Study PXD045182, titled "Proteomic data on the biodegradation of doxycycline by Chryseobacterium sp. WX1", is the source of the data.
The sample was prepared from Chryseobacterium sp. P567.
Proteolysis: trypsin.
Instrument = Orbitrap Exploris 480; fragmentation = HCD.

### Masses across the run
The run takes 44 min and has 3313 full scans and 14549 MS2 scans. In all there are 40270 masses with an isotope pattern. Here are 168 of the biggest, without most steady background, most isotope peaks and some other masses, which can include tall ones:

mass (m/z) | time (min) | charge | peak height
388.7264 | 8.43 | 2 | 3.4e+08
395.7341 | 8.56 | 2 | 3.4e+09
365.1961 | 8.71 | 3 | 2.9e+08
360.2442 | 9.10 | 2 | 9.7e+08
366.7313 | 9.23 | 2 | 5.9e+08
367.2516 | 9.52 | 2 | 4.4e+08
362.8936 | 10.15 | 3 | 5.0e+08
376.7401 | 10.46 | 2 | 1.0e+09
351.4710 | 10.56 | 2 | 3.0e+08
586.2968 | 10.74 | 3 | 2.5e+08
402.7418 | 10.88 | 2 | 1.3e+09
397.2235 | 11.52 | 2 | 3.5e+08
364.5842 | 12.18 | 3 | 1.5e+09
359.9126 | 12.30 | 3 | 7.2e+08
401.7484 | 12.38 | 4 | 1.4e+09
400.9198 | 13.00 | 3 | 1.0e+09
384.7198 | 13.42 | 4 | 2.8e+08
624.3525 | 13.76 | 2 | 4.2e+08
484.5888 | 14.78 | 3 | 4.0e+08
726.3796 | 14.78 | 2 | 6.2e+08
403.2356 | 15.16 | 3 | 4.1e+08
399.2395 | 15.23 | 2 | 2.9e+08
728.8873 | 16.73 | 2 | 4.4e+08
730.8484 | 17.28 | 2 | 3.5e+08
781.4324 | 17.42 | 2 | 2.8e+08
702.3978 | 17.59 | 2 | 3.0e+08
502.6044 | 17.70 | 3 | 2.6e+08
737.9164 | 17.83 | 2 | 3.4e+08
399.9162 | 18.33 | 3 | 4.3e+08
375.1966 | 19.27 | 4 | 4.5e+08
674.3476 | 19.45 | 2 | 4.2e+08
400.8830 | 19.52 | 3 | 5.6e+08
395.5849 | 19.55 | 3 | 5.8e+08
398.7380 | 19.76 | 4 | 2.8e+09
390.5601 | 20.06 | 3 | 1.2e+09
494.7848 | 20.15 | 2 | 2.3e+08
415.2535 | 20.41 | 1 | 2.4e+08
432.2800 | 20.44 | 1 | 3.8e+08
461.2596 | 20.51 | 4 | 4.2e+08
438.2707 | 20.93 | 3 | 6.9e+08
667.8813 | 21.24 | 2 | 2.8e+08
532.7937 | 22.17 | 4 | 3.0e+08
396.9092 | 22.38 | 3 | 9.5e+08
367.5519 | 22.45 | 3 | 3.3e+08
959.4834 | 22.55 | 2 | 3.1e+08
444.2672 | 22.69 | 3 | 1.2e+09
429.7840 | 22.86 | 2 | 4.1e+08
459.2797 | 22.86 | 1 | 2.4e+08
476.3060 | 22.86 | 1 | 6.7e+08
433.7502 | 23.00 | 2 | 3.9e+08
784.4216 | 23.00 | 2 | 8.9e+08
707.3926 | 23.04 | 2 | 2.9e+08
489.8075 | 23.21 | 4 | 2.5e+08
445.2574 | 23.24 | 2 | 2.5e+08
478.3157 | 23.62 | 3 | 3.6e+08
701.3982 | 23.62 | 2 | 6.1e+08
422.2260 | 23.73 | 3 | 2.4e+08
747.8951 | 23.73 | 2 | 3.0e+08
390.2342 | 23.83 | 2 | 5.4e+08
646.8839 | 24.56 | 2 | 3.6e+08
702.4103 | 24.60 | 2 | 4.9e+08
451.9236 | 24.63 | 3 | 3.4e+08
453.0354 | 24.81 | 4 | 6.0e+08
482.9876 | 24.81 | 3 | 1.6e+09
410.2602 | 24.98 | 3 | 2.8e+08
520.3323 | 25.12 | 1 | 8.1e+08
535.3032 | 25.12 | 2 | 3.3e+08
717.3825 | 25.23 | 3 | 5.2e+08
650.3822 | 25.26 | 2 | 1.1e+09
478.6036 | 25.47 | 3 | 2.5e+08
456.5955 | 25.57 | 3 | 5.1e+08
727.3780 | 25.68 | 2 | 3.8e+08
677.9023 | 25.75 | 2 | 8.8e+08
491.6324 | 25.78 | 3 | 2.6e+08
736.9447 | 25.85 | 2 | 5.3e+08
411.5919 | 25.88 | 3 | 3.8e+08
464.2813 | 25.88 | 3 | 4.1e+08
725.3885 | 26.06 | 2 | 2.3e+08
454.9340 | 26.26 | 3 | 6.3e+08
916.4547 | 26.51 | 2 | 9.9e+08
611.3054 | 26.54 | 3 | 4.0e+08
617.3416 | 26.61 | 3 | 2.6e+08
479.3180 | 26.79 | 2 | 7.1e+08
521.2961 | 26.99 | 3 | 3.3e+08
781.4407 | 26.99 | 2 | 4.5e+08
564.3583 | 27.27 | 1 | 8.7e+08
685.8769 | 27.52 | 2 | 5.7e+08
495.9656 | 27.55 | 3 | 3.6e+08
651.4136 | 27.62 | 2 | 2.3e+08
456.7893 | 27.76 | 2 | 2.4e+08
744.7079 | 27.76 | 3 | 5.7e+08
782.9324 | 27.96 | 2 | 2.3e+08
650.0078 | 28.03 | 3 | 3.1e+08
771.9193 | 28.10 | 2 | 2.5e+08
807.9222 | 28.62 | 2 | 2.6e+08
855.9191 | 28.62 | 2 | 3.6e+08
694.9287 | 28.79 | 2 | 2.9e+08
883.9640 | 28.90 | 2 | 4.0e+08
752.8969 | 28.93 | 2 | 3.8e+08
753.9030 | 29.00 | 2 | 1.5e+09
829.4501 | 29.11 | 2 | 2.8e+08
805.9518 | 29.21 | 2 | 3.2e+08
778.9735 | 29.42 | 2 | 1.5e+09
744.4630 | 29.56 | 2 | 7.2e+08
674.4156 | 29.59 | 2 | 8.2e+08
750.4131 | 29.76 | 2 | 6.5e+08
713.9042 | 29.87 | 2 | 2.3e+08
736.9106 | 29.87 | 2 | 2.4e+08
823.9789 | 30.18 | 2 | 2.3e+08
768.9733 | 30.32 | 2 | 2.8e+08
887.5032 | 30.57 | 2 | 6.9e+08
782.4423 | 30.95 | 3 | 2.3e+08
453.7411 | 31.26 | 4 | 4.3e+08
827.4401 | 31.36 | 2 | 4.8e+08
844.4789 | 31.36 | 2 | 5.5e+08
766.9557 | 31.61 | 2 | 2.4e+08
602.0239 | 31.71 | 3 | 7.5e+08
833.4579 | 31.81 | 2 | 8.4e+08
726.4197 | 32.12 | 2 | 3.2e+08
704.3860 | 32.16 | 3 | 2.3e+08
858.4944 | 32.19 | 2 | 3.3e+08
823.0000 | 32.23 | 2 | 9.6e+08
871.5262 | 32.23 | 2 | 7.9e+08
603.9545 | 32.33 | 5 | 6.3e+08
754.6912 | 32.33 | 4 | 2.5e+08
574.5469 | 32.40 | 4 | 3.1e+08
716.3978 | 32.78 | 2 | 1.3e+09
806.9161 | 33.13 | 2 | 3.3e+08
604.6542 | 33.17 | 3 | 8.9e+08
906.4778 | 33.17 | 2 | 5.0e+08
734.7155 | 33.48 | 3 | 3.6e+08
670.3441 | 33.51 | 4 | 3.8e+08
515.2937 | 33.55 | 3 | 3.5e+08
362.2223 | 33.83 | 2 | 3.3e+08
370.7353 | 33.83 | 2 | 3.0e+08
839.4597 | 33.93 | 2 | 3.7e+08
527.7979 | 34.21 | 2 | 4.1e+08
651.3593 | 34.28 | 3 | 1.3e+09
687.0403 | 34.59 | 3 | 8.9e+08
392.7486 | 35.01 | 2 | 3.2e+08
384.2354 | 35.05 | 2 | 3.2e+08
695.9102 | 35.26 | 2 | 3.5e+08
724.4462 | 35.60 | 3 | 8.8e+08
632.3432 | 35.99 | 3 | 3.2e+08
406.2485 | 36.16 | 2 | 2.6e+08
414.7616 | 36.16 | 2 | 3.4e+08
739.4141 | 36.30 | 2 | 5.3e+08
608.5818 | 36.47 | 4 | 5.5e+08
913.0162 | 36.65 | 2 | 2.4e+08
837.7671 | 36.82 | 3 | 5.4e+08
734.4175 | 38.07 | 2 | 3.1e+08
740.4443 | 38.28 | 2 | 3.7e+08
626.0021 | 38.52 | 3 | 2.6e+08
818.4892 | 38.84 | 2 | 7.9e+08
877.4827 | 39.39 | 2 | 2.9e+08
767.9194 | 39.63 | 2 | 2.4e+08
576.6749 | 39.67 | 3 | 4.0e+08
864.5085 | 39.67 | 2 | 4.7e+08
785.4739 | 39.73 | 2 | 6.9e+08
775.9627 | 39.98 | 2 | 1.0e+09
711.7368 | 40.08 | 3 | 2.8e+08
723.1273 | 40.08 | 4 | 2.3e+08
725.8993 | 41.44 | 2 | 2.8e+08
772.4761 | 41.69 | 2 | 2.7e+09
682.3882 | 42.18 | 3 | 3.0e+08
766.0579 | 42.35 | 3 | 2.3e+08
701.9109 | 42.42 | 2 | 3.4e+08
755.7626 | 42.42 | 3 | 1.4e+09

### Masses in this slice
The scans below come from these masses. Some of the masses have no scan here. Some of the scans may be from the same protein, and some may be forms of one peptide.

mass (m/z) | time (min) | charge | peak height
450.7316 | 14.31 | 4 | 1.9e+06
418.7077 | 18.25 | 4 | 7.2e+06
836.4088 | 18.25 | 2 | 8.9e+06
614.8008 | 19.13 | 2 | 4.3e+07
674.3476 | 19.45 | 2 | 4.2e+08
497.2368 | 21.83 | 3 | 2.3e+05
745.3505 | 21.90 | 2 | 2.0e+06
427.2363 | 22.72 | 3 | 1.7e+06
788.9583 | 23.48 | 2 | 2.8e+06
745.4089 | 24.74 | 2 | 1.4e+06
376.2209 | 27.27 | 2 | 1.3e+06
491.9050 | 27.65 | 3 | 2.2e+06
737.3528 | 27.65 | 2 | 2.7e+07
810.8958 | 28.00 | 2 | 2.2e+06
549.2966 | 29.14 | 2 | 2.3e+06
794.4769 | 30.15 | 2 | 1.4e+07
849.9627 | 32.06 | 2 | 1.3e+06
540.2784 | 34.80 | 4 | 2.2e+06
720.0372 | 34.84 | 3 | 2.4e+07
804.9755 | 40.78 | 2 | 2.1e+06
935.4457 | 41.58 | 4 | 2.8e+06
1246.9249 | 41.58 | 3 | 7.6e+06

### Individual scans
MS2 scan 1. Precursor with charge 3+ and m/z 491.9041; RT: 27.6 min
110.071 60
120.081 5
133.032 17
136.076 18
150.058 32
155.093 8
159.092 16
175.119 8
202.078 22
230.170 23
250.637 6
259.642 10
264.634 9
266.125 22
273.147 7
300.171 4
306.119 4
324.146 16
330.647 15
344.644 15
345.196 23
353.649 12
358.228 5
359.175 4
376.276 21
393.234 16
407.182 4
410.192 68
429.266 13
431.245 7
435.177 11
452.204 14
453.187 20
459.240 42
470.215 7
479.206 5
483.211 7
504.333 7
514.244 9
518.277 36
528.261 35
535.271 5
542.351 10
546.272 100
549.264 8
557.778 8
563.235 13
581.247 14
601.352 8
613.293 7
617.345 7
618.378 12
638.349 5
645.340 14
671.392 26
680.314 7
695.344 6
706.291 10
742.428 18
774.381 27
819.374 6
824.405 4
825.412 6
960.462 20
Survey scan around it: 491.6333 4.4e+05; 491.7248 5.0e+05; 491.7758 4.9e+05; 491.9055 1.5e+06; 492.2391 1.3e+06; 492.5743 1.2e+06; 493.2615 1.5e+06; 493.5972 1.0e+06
Match: [+229.1629]-DNSVEWHQVM
Match confidence: 99%
From: NifU family protein (EU348_05985, A0A411DK67, Chryseobacterium indologenes)
Identified fragments:
* 110.071 = imm. H
* 150.058 = y1
* 159.092 = imm. W
* 230.170 = whole tag
* 266.125 = int HQ
* 324.146 = int WH
* 345.196 = b1
* 359.175 = y3-H2O
* 431.245 = a2
* 435.177 = int EWH-H2O
* 452.204 = int WHQ
* 453.187 = int EWH
* 459.240 = b2
* 514.244 = y4
* 518.277 = a3
* 528.261 = b3-H2O
* 546.272 = b3
* 549.264 = b7++
* 581.247 = int EWHQ
* 613.293 = b8++
* 617.345 = a4
* 645.340 = b4
* 774.381 = b5
* 960.462 = b6

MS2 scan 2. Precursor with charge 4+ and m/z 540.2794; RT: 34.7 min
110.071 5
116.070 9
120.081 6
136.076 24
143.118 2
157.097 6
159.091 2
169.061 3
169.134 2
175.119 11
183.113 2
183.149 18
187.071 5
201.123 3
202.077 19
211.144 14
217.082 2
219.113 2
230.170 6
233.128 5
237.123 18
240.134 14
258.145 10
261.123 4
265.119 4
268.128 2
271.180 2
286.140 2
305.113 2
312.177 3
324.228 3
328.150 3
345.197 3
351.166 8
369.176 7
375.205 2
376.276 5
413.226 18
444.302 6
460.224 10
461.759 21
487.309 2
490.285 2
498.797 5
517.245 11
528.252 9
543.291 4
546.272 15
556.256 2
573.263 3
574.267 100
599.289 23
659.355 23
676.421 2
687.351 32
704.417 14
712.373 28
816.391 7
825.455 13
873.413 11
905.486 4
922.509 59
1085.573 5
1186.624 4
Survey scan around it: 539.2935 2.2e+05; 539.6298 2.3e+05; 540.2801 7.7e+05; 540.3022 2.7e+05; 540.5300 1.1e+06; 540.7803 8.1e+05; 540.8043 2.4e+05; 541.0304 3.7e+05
Match: [+229.1629]-DN[+0.9840]GGIEGVTYPLLADTHR
Match confidence: 99%
From: Thioredoxin peroxidase (EU348_21310, A0A411DT93, Chryseobacterium indologenes)
Identified fragments:
* 110.071 = imm. H
* 136.076 = imm. Y
* 157.097 = int GV
* 169.061 = int EG-H2O
* 175.119 = y1
* 183.113 = int VT-H2O
* 183.149 = int PL-CO
* 187.071 = int EG
* 201.123 = int VT
* 211.144 = int PL
* 217.082 = int DT
* 230.170 = whole tag
* 233.128 = int YP-CO
* 237.123 = int TY-CO
* 240.134 = int GVT-H2O
* 258.145 = int GVT
* 261.123 = int YP
* 265.119 = int TY
* 268.128 = int EGV-H2O
* 286.140 = int EGV
* 312.177 = y2
* 324.228 = int PLL
* 345.197 = b1
* 413.226 = y3
* 460.224 = b2
* 461.759 = y8++
* 517.245 = b3
* 528.252 = y4
* 543.291 = y9++
* 546.272 = a4
* 556.256 = b4-H2O
* 574.267 = b4
* 599.289 = y5
* 659.355 = a5
* 687.351 = b5
* 712.373 = y6
* 816.391 = b6
* 825.455 = y7
* 873.413 = b7
* 905.486 = y8-NH3
* 922.509 = y8
* 1085.573 = y9
* 1186.624 = y10

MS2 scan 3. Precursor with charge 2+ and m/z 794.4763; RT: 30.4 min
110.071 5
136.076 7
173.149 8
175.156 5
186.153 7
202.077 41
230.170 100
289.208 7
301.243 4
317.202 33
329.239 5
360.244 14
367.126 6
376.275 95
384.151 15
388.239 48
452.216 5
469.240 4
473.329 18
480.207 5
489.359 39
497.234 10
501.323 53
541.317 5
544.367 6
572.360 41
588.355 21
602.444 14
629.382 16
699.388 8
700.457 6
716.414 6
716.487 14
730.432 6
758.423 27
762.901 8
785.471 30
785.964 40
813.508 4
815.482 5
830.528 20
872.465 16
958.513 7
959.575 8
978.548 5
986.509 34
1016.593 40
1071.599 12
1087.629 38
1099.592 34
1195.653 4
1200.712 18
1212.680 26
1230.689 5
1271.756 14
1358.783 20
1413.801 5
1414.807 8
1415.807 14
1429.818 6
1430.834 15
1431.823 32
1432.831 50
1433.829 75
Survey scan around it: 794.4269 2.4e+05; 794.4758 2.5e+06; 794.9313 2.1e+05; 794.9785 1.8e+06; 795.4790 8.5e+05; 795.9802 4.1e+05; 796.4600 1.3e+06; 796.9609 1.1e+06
Match: [+229.1629]-SALAGENNLLK[+229.1629]
Match confidence: 99%
From: OmpA-like domain-containing protein (EU348_01860, A0A411DI26, Chryseobacterium indologenes)
Identified fragments:
* 230.170 = whole tag
* 289.208 = a1
* 317.202 = b1
* 360.244 = a2
* 376.275 = y1
* 388.239 = b2
* 473.329 = a3
* 489.359 = y2
* 501.323 = b3
* 544.367 = a4
* 572.360 = b4
* 602.444 = y3
* 629.382 = b5
* 716.487 = y4
* 730.432 = a6
* 758.423 = b6
* 785.471 = prec-H2O++
* 785.964 = prec-NH3++
* 813.508 = y5-NH3
* 830.528 = y5
* 872.465 = b7
* 958.513 = a8
* 959.575 = y6
* 986.509 = b8
* 1016.593 = y7
* 1071.599 = a9
* 1087.629 = y8
* 1099.592 = b9
* 1195.653 = b10-NH3
* 1200.712 = y9
* 1212.680 = b10
* 1271.756 = y10

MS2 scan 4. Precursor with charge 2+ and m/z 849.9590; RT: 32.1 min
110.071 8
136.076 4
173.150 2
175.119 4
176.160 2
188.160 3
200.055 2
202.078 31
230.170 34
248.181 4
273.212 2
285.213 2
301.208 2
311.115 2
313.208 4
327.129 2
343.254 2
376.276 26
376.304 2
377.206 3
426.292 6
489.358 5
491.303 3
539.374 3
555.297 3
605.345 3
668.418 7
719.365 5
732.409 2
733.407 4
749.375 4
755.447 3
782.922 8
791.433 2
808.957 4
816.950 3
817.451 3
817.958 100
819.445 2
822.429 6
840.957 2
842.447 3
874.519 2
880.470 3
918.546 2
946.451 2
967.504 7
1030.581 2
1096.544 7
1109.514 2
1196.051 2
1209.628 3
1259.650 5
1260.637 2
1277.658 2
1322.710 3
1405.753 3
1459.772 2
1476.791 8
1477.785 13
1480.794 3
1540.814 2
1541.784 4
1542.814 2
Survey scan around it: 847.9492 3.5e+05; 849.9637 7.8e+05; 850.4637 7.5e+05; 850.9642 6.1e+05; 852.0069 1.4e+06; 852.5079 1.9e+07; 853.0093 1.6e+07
Match: [+229.1629]-M[+15.9949]LIESFQNDK[+229.1629]
Match confidence: 99%
From: RNA methyltransferase (EU348_12450, A0A411DNK7, Chryseobacterium indologenes)
Identified fragments:
* 230.170 = whole tag
* 376.276 = y1
* 377.206 = b1
* 426.292 = b2-CH4SO
* 491.303 = y2
* 539.374 = b3-CH4SO
* 605.345 = y3
* 668.418 = b4-CH4SO
* 732.409 = b4
* 733.407 = y4
* 755.447 = b5-CH4SO
* 817.958 = prec-CH4SO++
* 819.445 = b5
* 840.957 = prec-H2O++
* 880.470 = y5
* 967.504 = y6
* 1030.581 = b7-CH4SO
* 1096.544 = y7
* 1209.628 = y8
* 1259.650 = b9-CH4SO
* 1322.710 = y9

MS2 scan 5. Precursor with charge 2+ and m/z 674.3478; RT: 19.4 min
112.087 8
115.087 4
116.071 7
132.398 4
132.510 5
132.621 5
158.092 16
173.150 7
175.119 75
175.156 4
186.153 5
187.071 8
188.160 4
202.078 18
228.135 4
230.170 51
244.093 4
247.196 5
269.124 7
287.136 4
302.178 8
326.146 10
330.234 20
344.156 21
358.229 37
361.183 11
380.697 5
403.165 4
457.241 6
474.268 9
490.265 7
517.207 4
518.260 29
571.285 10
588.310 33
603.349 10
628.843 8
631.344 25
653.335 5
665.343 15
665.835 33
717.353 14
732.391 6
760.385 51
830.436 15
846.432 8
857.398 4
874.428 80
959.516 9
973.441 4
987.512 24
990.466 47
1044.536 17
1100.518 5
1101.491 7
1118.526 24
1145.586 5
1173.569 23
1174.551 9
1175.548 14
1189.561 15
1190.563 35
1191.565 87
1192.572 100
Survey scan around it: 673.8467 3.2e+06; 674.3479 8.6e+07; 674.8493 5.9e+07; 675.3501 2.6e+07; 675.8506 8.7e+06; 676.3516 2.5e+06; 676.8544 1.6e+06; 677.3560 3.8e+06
Match: [+229.1629]-QC[+57.0215]IENIGER
Match confidence: 99%
From: OmpA-like domain-containing protein (EU348_01860, A0A411DI26, Chryseobacterium indologenes)
Identified fragments:
* 112.087 = imm. R-NH3
* 158.092 = y1-NH3
* 175.119 = y1
* 187.071 = int GE
* 228.135 = int NI
* 230.170 = whole tag
* 244.093 = int EN
* 287.136 = y2-NH3
* 330.234 = a1
* 344.156 = y3-NH3
* 358.229 = b1
* 361.183 = y3
* 403.165 = int C[+57.0215]IE
* 457.241 = y4-NH3
* 474.268 = y4
* 490.265 = a2
* 517.207 = int C[+57.0215]IEN
* 518.260 = b2
* 571.285 = y5-NH3
* 588.310 = y5
* 603.349 = a3
* 631.344 = b3
* 665.343 = prec-H2O++
* 665.835 = prec-NH3++
* 717.353 = y6
* 732.391 = a4
* 760.385 = b4
* 830.436 = y7
* 846.432 = a5
* 857.398 = b5-NH3
* 874.428 = b5
* 959.516 = a6
* 973.441 = y8-NH3
* 987.512 = b6
* 990.466 = y8
* 1044.536 = b7
* 1145.586 = a8
* 1173.569 = b8

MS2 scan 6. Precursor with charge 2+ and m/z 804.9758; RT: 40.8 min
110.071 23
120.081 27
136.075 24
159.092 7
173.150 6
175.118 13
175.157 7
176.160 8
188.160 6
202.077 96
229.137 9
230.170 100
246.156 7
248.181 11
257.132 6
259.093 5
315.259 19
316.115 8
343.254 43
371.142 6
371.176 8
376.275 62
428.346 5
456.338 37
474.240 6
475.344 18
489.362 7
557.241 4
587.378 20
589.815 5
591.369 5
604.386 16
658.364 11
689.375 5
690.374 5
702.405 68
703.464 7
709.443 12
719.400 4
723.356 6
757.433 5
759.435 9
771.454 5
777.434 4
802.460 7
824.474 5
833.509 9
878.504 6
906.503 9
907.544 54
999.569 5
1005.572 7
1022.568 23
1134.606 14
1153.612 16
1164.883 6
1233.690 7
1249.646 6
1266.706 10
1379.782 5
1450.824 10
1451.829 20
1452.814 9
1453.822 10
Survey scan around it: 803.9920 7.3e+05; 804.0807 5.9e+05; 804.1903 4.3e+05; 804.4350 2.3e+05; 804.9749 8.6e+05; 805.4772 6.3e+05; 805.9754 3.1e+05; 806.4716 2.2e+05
Match: [+229.1629]-LLMDGFVEVK[+229.1629]
Match confidence: 99%
From: NifU family protein (EU348_05985, A0A411DK67, Chryseobacterium indologenes)
Identified fragments:
* 120.081 = imm. F
* 230.170 = whole tag
* 315.259 = a1
* 343.254 = b1
* 376.275 = y1
* 428.346 = a2
* 456.338 = b2
* 475.344 = y2
* 587.378 = b3
* 604.386 = y3
* 702.405 = b4
* 878.504 = a6
* 906.503 = b6
* 907.544 = y6
* 1005.572 = b7
* 1022.568 = y7
* 1134.606 = b8
* 1153.612 = y8
* 1266.706 = y9

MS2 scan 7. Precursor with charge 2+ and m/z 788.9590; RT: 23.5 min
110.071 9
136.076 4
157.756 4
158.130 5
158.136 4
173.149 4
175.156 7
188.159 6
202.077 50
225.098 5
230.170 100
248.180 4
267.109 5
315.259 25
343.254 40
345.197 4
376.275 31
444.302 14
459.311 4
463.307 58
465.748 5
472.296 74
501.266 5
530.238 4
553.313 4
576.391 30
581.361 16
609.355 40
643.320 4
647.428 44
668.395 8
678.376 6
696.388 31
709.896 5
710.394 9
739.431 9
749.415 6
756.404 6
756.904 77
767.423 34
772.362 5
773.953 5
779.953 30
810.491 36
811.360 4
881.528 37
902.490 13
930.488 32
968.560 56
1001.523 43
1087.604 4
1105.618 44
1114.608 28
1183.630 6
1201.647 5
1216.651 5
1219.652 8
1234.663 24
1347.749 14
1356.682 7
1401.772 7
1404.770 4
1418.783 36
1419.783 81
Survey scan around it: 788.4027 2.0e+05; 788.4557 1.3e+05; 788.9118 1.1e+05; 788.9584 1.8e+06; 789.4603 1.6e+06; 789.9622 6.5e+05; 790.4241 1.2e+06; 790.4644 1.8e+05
Match: [+229.1629]-LEHSAYAISK[+229.1629]
Match confidence: 99%
From: NAD-dependent epimerase/dehydratase family protein (EU348_03700, A0A411DIW4, Chryseobacterium indologenes)
Identified fragments:
* 110.071 = imm. H
* 136.076 = imm. Y
* 225.098 = int HS
* 230.170 = whole tag
* 267.109 = int EH
* 315.259 = a1
* 343.254 = b1
* 376.275 = y1
* 444.302 = a2
* 463.307 = y2
* 465.748 = b6++
* 472.296 = b2
* 501.266 = b7++
* 553.313 = y8++
* 576.391 = y3
* 581.361 = a3
* 609.355 = b3
* 647.428 = y4
* 668.395 = a4
* 678.376 = b4-H2O
* 696.388 = b4
* 739.431 = a5
* 749.415 = b5-H2O
* 767.423 = b5
* 779.953 = prec-H2O++
* 810.491 = y5
* 881.528 = y6
* 902.490 = a6
* 930.488 = b6
* 968.560 = y7
* 1001.523 = b7
* 1087.604 = y8-H2O
* 1105.618 = y8
* 1114.608 = b8
* 1183.630 = b9-H2O
* 1201.647 = b9
* 1216.651 = y9-H2O
* 1234.663 = y9

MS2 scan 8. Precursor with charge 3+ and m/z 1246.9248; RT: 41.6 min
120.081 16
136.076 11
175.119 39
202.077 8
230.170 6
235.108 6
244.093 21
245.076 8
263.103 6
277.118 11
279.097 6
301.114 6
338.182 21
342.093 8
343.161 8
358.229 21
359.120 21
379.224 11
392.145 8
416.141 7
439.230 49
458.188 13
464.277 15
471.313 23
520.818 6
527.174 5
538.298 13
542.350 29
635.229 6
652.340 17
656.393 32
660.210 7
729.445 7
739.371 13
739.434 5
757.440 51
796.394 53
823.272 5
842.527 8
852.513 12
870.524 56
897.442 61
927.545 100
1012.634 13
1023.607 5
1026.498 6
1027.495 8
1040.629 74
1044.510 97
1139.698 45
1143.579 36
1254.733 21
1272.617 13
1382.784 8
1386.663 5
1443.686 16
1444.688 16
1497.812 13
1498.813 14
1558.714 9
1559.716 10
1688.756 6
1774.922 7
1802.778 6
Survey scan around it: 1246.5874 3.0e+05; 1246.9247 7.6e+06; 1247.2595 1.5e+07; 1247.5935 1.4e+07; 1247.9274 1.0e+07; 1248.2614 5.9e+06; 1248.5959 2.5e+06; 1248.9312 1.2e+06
Match: [+229.1629]-QLANTLGIVDQDFEYDEDGNEVFTGSNVTYR
Match confidence: 99%
From: Thioredoxin peroxidase (EU348_21310, A0A411DT93, Chryseobacterium indologenes)
Identified fragments:
* 120.081 = imm. F
* 136.076 = imm. Y
* 175.119 = y1
* 230.170 = whole tag
* 235.108 = int DF-CO
* 244.093 = int DQ
* 245.076 = int DE
* 263.103 = int DF
* 277.118 = int FE
* 279.097 = int YD
* 301.114 = int GNE
* 338.182 = y2
* 343.161 = int VDQ
* 358.229 = b1
* 359.120 = int DQD
* 392.145 = int DFE
* 416.141 = int EDGN
* 439.230 = y3
* 458.188 = int VDQD
* 471.313 = b2
* 538.298 = y4
* 542.350 = b3
* 652.340 = y5
* 656.393 = b4
* 729.445 = a5
* 739.371 = y6
* 739.434 = b5-H2O
* 757.440 = b5
* 796.394 = y7
* 842.527 = a6
* 852.513 = b6-H2O
* 870.524 = b6
* 897.442 = y8
* 927.545 = b7
* 1012.634 = a8
* 1023.607 = b8-NH3
* 1026.498 = y9-H2O
* 1040.629 = b8
* 1044.510 = y9
* 1139.698 = b9
* 1143.579 = y10
* 1254.733 = b10
* 1272.617 = y11
* 1382.784 = b11
* 1386.663 = y12
* 1443.686 = y13
* 1444.688 = y13 13C
* 1497.812 = b12
* 1498.813 = b12 13C
* 1558.714 = y14
* 1559.716 = y14 13C
* 1802.778 = y16

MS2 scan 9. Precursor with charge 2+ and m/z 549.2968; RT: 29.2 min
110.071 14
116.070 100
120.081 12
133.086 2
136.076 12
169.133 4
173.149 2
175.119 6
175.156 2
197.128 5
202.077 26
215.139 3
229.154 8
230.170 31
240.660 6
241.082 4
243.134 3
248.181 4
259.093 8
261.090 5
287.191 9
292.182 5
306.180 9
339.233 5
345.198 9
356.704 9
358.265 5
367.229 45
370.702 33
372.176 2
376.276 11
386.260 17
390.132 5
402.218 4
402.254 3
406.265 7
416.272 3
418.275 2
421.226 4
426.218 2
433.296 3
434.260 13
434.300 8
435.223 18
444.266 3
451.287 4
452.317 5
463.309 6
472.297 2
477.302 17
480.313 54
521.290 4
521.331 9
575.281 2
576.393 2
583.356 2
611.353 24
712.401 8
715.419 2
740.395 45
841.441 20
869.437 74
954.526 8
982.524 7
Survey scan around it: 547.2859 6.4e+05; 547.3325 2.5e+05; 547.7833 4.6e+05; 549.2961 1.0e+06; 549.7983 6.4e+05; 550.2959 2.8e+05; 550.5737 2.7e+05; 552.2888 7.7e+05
Match: [+229.1629]-HIMEELP
Match confidence: 98%
From: Adenylosuccinate lyase (EU348_03110, A0A411DIM8, Chryseobacterium indologenes)
Identified fragments:
* 110.071 = imm. H
* 116.070 = y1
* 215.139 = int EL-CO
* 229.154 = y2
* 230.170 = whole tag
* 241.082 = int EE-H2O
* 243.134 = int EL
* 259.093 = int EE
* 261.090 = int ME
* 339.233 = a1
* 367.229 = b1
* 370.702 = b4++
* 372.176 = int EEL
* 390.132 = int MEE
* 426.218 = b5-H2O++
* 435.223 = b5++
* 452.317 = a2
* 480.313 = b2
* 583.356 = a3
* 611.353 = b3
* 712.401 = a4
* 740.395 = b4
* 841.441 = a5
* 869.437 = b5
* 954.526 = a6
* 982.524 = b6

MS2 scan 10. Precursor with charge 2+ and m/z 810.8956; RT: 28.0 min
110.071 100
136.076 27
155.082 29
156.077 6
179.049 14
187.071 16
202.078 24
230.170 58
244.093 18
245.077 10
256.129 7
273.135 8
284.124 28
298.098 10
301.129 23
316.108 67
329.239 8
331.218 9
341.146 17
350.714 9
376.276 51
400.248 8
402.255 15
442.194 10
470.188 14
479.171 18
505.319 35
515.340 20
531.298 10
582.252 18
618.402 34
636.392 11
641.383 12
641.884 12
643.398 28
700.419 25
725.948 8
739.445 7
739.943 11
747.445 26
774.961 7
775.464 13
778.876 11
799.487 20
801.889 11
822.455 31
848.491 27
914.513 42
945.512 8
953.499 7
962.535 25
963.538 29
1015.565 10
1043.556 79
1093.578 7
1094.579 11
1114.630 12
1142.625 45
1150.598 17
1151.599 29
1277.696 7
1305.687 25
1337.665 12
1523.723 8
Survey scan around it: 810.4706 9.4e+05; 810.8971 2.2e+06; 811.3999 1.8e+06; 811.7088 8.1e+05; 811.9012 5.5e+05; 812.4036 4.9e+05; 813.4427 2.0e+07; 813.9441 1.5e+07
Match: [+229.1629]-TALQGVDEVYHC[+57.0215]
Match confidence: 99%
From: NAD-dependent epimerase/dehydratase family protein (EU348_03700, A0A411DIW4, Chryseobacterium indologenes)
Identified fragments:
* 110.071 = imm. H
* 136.076 = imm. Y
* 179.049 = y1
* 230.170 = whole tag
* 245.077 = int DE
* 273.135 = int YH-CO
* 298.098 = y2-H2O
* 301.129 = int YH
* 316.108 = y2
* 331.218 = b1
* 402.255 = b2
* 479.171 = y3
* 515.340 = b3
* 643.398 = b4
* 700.419 = b5
* 799.487 = b6
* 801.889 = prec-H2O++
* 914.513 = b7
* 1015.565 = a8
* 1043.556 = b8
* 1114.630 = a9
* 1142.625 = b9
* 1277.696 = a10
* 1305.687 = b10

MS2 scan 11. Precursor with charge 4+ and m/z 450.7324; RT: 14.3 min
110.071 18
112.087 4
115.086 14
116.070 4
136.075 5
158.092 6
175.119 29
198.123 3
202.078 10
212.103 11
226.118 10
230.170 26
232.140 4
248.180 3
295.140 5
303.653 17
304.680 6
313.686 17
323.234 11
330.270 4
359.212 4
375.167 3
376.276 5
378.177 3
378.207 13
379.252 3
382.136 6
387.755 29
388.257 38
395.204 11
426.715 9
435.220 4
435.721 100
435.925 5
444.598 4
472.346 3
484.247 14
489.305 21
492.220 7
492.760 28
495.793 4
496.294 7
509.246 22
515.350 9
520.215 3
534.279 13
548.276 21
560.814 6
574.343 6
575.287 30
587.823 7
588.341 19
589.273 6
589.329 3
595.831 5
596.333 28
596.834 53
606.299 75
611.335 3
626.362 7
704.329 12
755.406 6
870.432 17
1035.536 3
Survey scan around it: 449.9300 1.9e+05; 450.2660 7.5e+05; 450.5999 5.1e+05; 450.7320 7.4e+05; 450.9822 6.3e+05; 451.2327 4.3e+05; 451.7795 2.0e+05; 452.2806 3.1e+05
Match: K[+229.1629]MHEDPQVPNYGR
Match confidence: 75%
Alternative assignments: [+229.1629]-KMHEDPQVPNYGR 25%
From: Methionine aminopeptidase (map, A0A1Z3VZG4, Chryseobacterium indologenes)
Identified fragments (first sequence):
* 110.071 = imm. H
* 112.087 = imm. R-NH3
* 136.075 = imm. Y
* 158.092 = y1-NH3
* 175.119 = y1
* 198.123 = int PQ-CO
* 212.103 = int PN
* 226.118 = int PQ
* 230.170 = whole tag
* 232.140 = y2
* 295.140 = y5-NH3++
* 303.653 = y5++
* 304.680 = b3-H2O++
* 313.686 = b3++
* 330.270 = a1
* 375.167 = int PNY
* 378.177 = y3-NH3
* 378.207 = b4++
* 382.136 = int HED
* 395.204 = y3
* 426.715 = b5-H2O++
* 435.721 = b5++
* 484.247 = b6++
* 489.305 = b2
* 492.220 = y4-NH3
* 509.246 = y4
* 548.276 = b7++
* 589.273 = y5-NH3
* 606.299 = y5
* 626.362 = b3
* 755.406 = b4
* 870.432 = b5

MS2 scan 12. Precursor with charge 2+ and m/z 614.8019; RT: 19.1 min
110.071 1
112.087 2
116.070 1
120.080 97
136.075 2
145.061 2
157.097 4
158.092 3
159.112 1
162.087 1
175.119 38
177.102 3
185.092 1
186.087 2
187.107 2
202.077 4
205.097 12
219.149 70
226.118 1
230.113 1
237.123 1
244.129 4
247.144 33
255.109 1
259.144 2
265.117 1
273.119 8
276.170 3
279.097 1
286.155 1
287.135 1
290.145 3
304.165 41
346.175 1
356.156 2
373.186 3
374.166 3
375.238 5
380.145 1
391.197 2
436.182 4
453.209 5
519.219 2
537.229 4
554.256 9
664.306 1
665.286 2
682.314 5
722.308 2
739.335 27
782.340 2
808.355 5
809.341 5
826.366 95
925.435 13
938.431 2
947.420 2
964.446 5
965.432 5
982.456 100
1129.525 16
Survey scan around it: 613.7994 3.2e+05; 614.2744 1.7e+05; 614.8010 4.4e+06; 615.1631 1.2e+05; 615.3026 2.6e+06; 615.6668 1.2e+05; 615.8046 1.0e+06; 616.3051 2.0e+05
Match: VFGVSGQTYDR
Match confidence: 99%
From: Adenylosuccinate lyase (EU348_03110, A0A411DIM8, Chryseobacterium indologenes)
Identified fragments:
* 112.087 = imm. R-NH3
* 120.080 = imm. F
* 136.075 = imm. Y
* 145.061 = int SG
* 157.097 = int GV
* 158.092 = y1-NH3
* 159.112 = int VS-CO
* 175.119 = y1
* 177.102 = int FG-CO
* 186.087 = int GQ
* 187.107 = int VS
* 205.097 = int FG
* 219.149 = a2
* 226.118 = int GVS-H2O
* 230.113 = int QT
* 237.123 = int TY-CO
* 244.129 = int GVS
* 247.144 = b2
* 265.117 = int TY
* 273.119 = y2-NH3
* 276.170 = a3
* 279.097 = int YD
* 286.155 = b3-H2O
* 287.135 = int GQT
* 290.145 = y2
* 304.165 = b3
* 374.166 = int SGQT
* 380.145 = int TYD
* 391.197 = int FGVS
* 436.182 = y3-NH3
* 453.209 = y3
* 537.229 = y4-NH3
* 554.256 = y4
* 664.306 = y5-H2O
* 665.286 = y5-NH3
* 682.314 = y5
* 722.308 = y6-NH3
* 739.335 = y6
* 808.355 = y7-H2O
* 809.341 = y7-NH3
* 826.366 = y7
* 925.435 = y8
* 964.446 = y9-H2O
* 965.432 = y9-NH3
* 982.456 = y9
* 1129.525 = y10

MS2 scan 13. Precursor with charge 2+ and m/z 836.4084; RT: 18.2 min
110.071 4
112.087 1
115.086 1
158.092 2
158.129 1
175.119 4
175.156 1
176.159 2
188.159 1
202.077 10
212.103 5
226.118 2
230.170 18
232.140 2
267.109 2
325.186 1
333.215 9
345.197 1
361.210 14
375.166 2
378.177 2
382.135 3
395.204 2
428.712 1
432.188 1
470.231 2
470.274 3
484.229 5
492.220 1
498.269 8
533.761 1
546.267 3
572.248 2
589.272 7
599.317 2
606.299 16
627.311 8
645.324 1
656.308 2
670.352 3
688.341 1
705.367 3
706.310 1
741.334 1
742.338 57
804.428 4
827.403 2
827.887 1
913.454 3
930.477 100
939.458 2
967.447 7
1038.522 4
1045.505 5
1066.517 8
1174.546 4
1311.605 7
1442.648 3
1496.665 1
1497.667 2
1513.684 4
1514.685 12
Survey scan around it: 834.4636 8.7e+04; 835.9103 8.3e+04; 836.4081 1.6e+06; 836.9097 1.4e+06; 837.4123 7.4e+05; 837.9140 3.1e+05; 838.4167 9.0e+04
Match: [+229.1629]-MHEDPQVPNYGR
Match confidence: 99%
From: Methionine aminopeptidase (map, A0A1Z3VZG4, Chryseobacterium indologenes)
Identified fragments:
* 110.071 = imm. H
* 112.087 = imm. R-NH3
* 158.092 = y1-NH3
* 175.119 = y1
* 212.103 = int PN
* 226.118 = int PQ
* 230.170 = whole tag
* 232.140 = y2
* 267.109 = int HE
* 325.186 = int PQV
* 333.215 = a1
* 361.210 = b1
* 375.166 = int PNY
* 378.177 = y3-NH3
* 382.135 = int HED
* 395.204 = y3
* 432.188 = int PNYG
* 470.274 = a2
* 484.229 = b6++
* 492.220 = y4-NH3
* 498.269 = b2
* 533.761 = b7++
* 589.272 = y5-NH3
* 599.317 = a3
* 606.299 = y5
* 627.311 = b3
* 656.308 = y11++
* 688.341 = y6-NH3
* 705.367 = y6
* 742.338 = b4
* 827.403 = prec-H2O++
* 827.887 = prec-NH3++
* 913.454 = y8-NH3
* 930.477 = y8
* 939.458 = a6
* 967.447 = b6
* 1038.522 = a7
* 1045.505 = y9
* 1066.517 = b7
* 1174.546 = y10
* 1311.605 = y11

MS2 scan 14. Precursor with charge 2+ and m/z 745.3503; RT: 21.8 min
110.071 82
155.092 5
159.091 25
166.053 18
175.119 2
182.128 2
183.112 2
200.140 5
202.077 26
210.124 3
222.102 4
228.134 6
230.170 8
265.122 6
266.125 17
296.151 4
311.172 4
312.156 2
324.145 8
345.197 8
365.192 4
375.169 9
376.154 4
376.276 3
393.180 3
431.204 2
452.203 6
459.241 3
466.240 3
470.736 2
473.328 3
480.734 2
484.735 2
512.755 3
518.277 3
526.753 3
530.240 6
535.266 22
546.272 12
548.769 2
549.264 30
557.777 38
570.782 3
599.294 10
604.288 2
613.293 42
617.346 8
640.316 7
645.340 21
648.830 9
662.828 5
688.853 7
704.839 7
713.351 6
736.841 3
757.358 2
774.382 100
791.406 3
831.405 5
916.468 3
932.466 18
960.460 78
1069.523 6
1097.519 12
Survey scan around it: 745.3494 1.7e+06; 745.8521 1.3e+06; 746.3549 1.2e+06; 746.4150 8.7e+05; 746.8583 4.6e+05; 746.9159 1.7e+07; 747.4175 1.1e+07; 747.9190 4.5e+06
Compared with scan 1, this peptide measures about 16.00 Da heavier. Shared peaks include that scan's b1, b2, b3, b4, b5, b6, b7++ and b8++. Moved by the same mass: scan 1's y1 to 166.053, y4 to 530.240.
Match: [+229.1629]-DNSVEWHQVM[+15.9949]
Match confidence: 99%
From: NifU family protein (EU348_05985, A0A411DK67, Chryseobacterium indologenes)
Identified fragments:
* 110.071 = imm. H
* 159.091 = imm. W
* 166.053 = y1
* 200.140 = int QV-CO
* 228.134 = int QV
* 230.170 = whole tag
* 265.122 = y2
* 266.125 = int HQ
* 296.151 = int WH-CO
* 324.145 = int WH
* 345.197 = b1
* 365.192 = int HQV
* 375.169 = y3-H2O
* 376.154 = y3-NH3
* 393.180 = y3
* 452.203 = int WHQ
* 459.241 = b2
* 466.240 = y4-CH4SO
* 518.277 = a3
* 530.240 = y4
* 546.272 = b3
* 549.264 = b7++
* 604.288 = b8-H2O++
* 613.293 = b8++
* 617.346 = a4
* 645.340 = b4
* 662.828 = b9++
* 713.351 = prec-CH4SO++
* 736.841 = prec-NH3++
* 757.358 = b5-NH3
* 774.382 = b5
* 932.466 = a6
* 960.460 = b6
* 1069.523 = a7
* 1097.519 = b7

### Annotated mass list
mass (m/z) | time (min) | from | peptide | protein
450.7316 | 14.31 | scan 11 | K[+229.1629]MHEDPQVPNYGR (site uncertain) | map
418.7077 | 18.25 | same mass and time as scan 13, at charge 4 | [+229.1629]-MHEDPQVPNYGR | map
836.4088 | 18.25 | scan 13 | [+229.1629]-MHEDPQVPNYGR | map
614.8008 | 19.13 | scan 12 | VFGVSGQTYDR | Adenylosuccinate lyase (A0A411DIM8)
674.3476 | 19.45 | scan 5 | [+229.1629]-QC[+57.0215]IENIGER | OmpA-like domain-containing protein (A0A411DI26)
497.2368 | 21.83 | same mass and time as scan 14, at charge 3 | [+229.1629]-DNSVEWHQVM[+15.9949] | NifU family protein (A0A411DK67)
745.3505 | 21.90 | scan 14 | [+229.1629]-DNSVEWHQVM[+15.9949] | NifU family protein (A0A411DK67)
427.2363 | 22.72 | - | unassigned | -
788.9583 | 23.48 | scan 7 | [+229.1629]-LEHSAYAISK[+229.1629] | NAD-dependent epimerase/dehydratase family protein (A0A411DIW4)
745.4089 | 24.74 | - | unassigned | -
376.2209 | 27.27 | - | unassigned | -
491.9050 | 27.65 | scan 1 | [+229.1629]-DNSVEWHQVM | NifU family protein (A0A411DK67)
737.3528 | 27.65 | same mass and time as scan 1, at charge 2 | [+229.1629]-DNSVEWHQVM | NifU family protein (A0A411DK67)
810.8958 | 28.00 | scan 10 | [+229.1629]-TALQGVDEVYHC[+57.0215] | NAD-dependent epimerase/dehydratase family protein (A0A411DIW4)
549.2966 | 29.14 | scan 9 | [+229.1629]-HIMEELP | Adenylosuccinate lyase (A0A411DIM8)
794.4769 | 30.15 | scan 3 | [+229.1629]-SALAGENNLLK[+229.1629] | OmpA-like domain-containing protein (A0A411DI26)
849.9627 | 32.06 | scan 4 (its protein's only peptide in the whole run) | [+229.1629]-M[+15.9949]LIESFQNDK[+229.1629] | RNA methyltransferase (A0A411DNK7) (rests on one peptide)
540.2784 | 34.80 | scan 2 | [+229.1629]-DN[+0.9840]GGIEGVTYPLLADTHR | Thioredoxin peroxidase (A0A411DT93)
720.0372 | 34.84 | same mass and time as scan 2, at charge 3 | [+229.1629]-DN[+0.9840]GGIEGVTYPLLADTHR | Thioredoxin peroxidase (A0A411DT93)
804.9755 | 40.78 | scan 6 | [+229.1629]-LLMDGFVEVK[+229.1629] | NifU family protein (A0A411DK67)
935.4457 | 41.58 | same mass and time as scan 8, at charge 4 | [+229.1629]-QLANTLGIVDQDFEYDEDGNEVFTGSNVTYR | Thioredoxin peroxidase (A0A411DT93)
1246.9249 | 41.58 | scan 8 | [+229.1629]-QLANTLGIVDQDFEYDEDGNEVFTGSNVTYR | Thioredoxin peroxidase (A0A411DT93)

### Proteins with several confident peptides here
- Scans 1, 6 and 14: 2 peptides of NifU family protein (EU348_05985, A0A411DK67, Chryseobacterium indologenes). These scans cover residues 121-130 and 166-175 of its 292 residues.
- Scans 2 and 8: 2 peptides of Thioredoxin peroxidase (EU348_21310, A0A411DT93, Chryseobacterium indologenes). These scans cover residues 92-140 of its 210 residues.
- Scans 3 and 5: 2 peptides of OmpA-like domain-containing protein (EU348_01860, A0A411DI26, Chryseobacterium indologenes). These scans cover residues 34-42 and 54-64 of its 277 residues.
- Scans 7 and 10: 2 peptides of NAD-dependent epimerase/dehydratase family protein (EU348_03700, A0A411DIW4, Chryseobacterium indologenes). These scans cover residues 72-83 and 148-157 of its 337 residues.
- Scans 9 and 12: 2 peptides of Adenylosuccinate lyase (EU348_03110, A0A411DIM8, Chryseobacterium indologenes). These scans cover residues 226-236 and 363-369 of its 475 residues.
- Scans 11 and 13: 2 peptides of Methionine aminopeptidase (map, A0A1Z3VZG4, Chryseobacterium indologenes). These scans cover residues 173-185 of its 269 residues.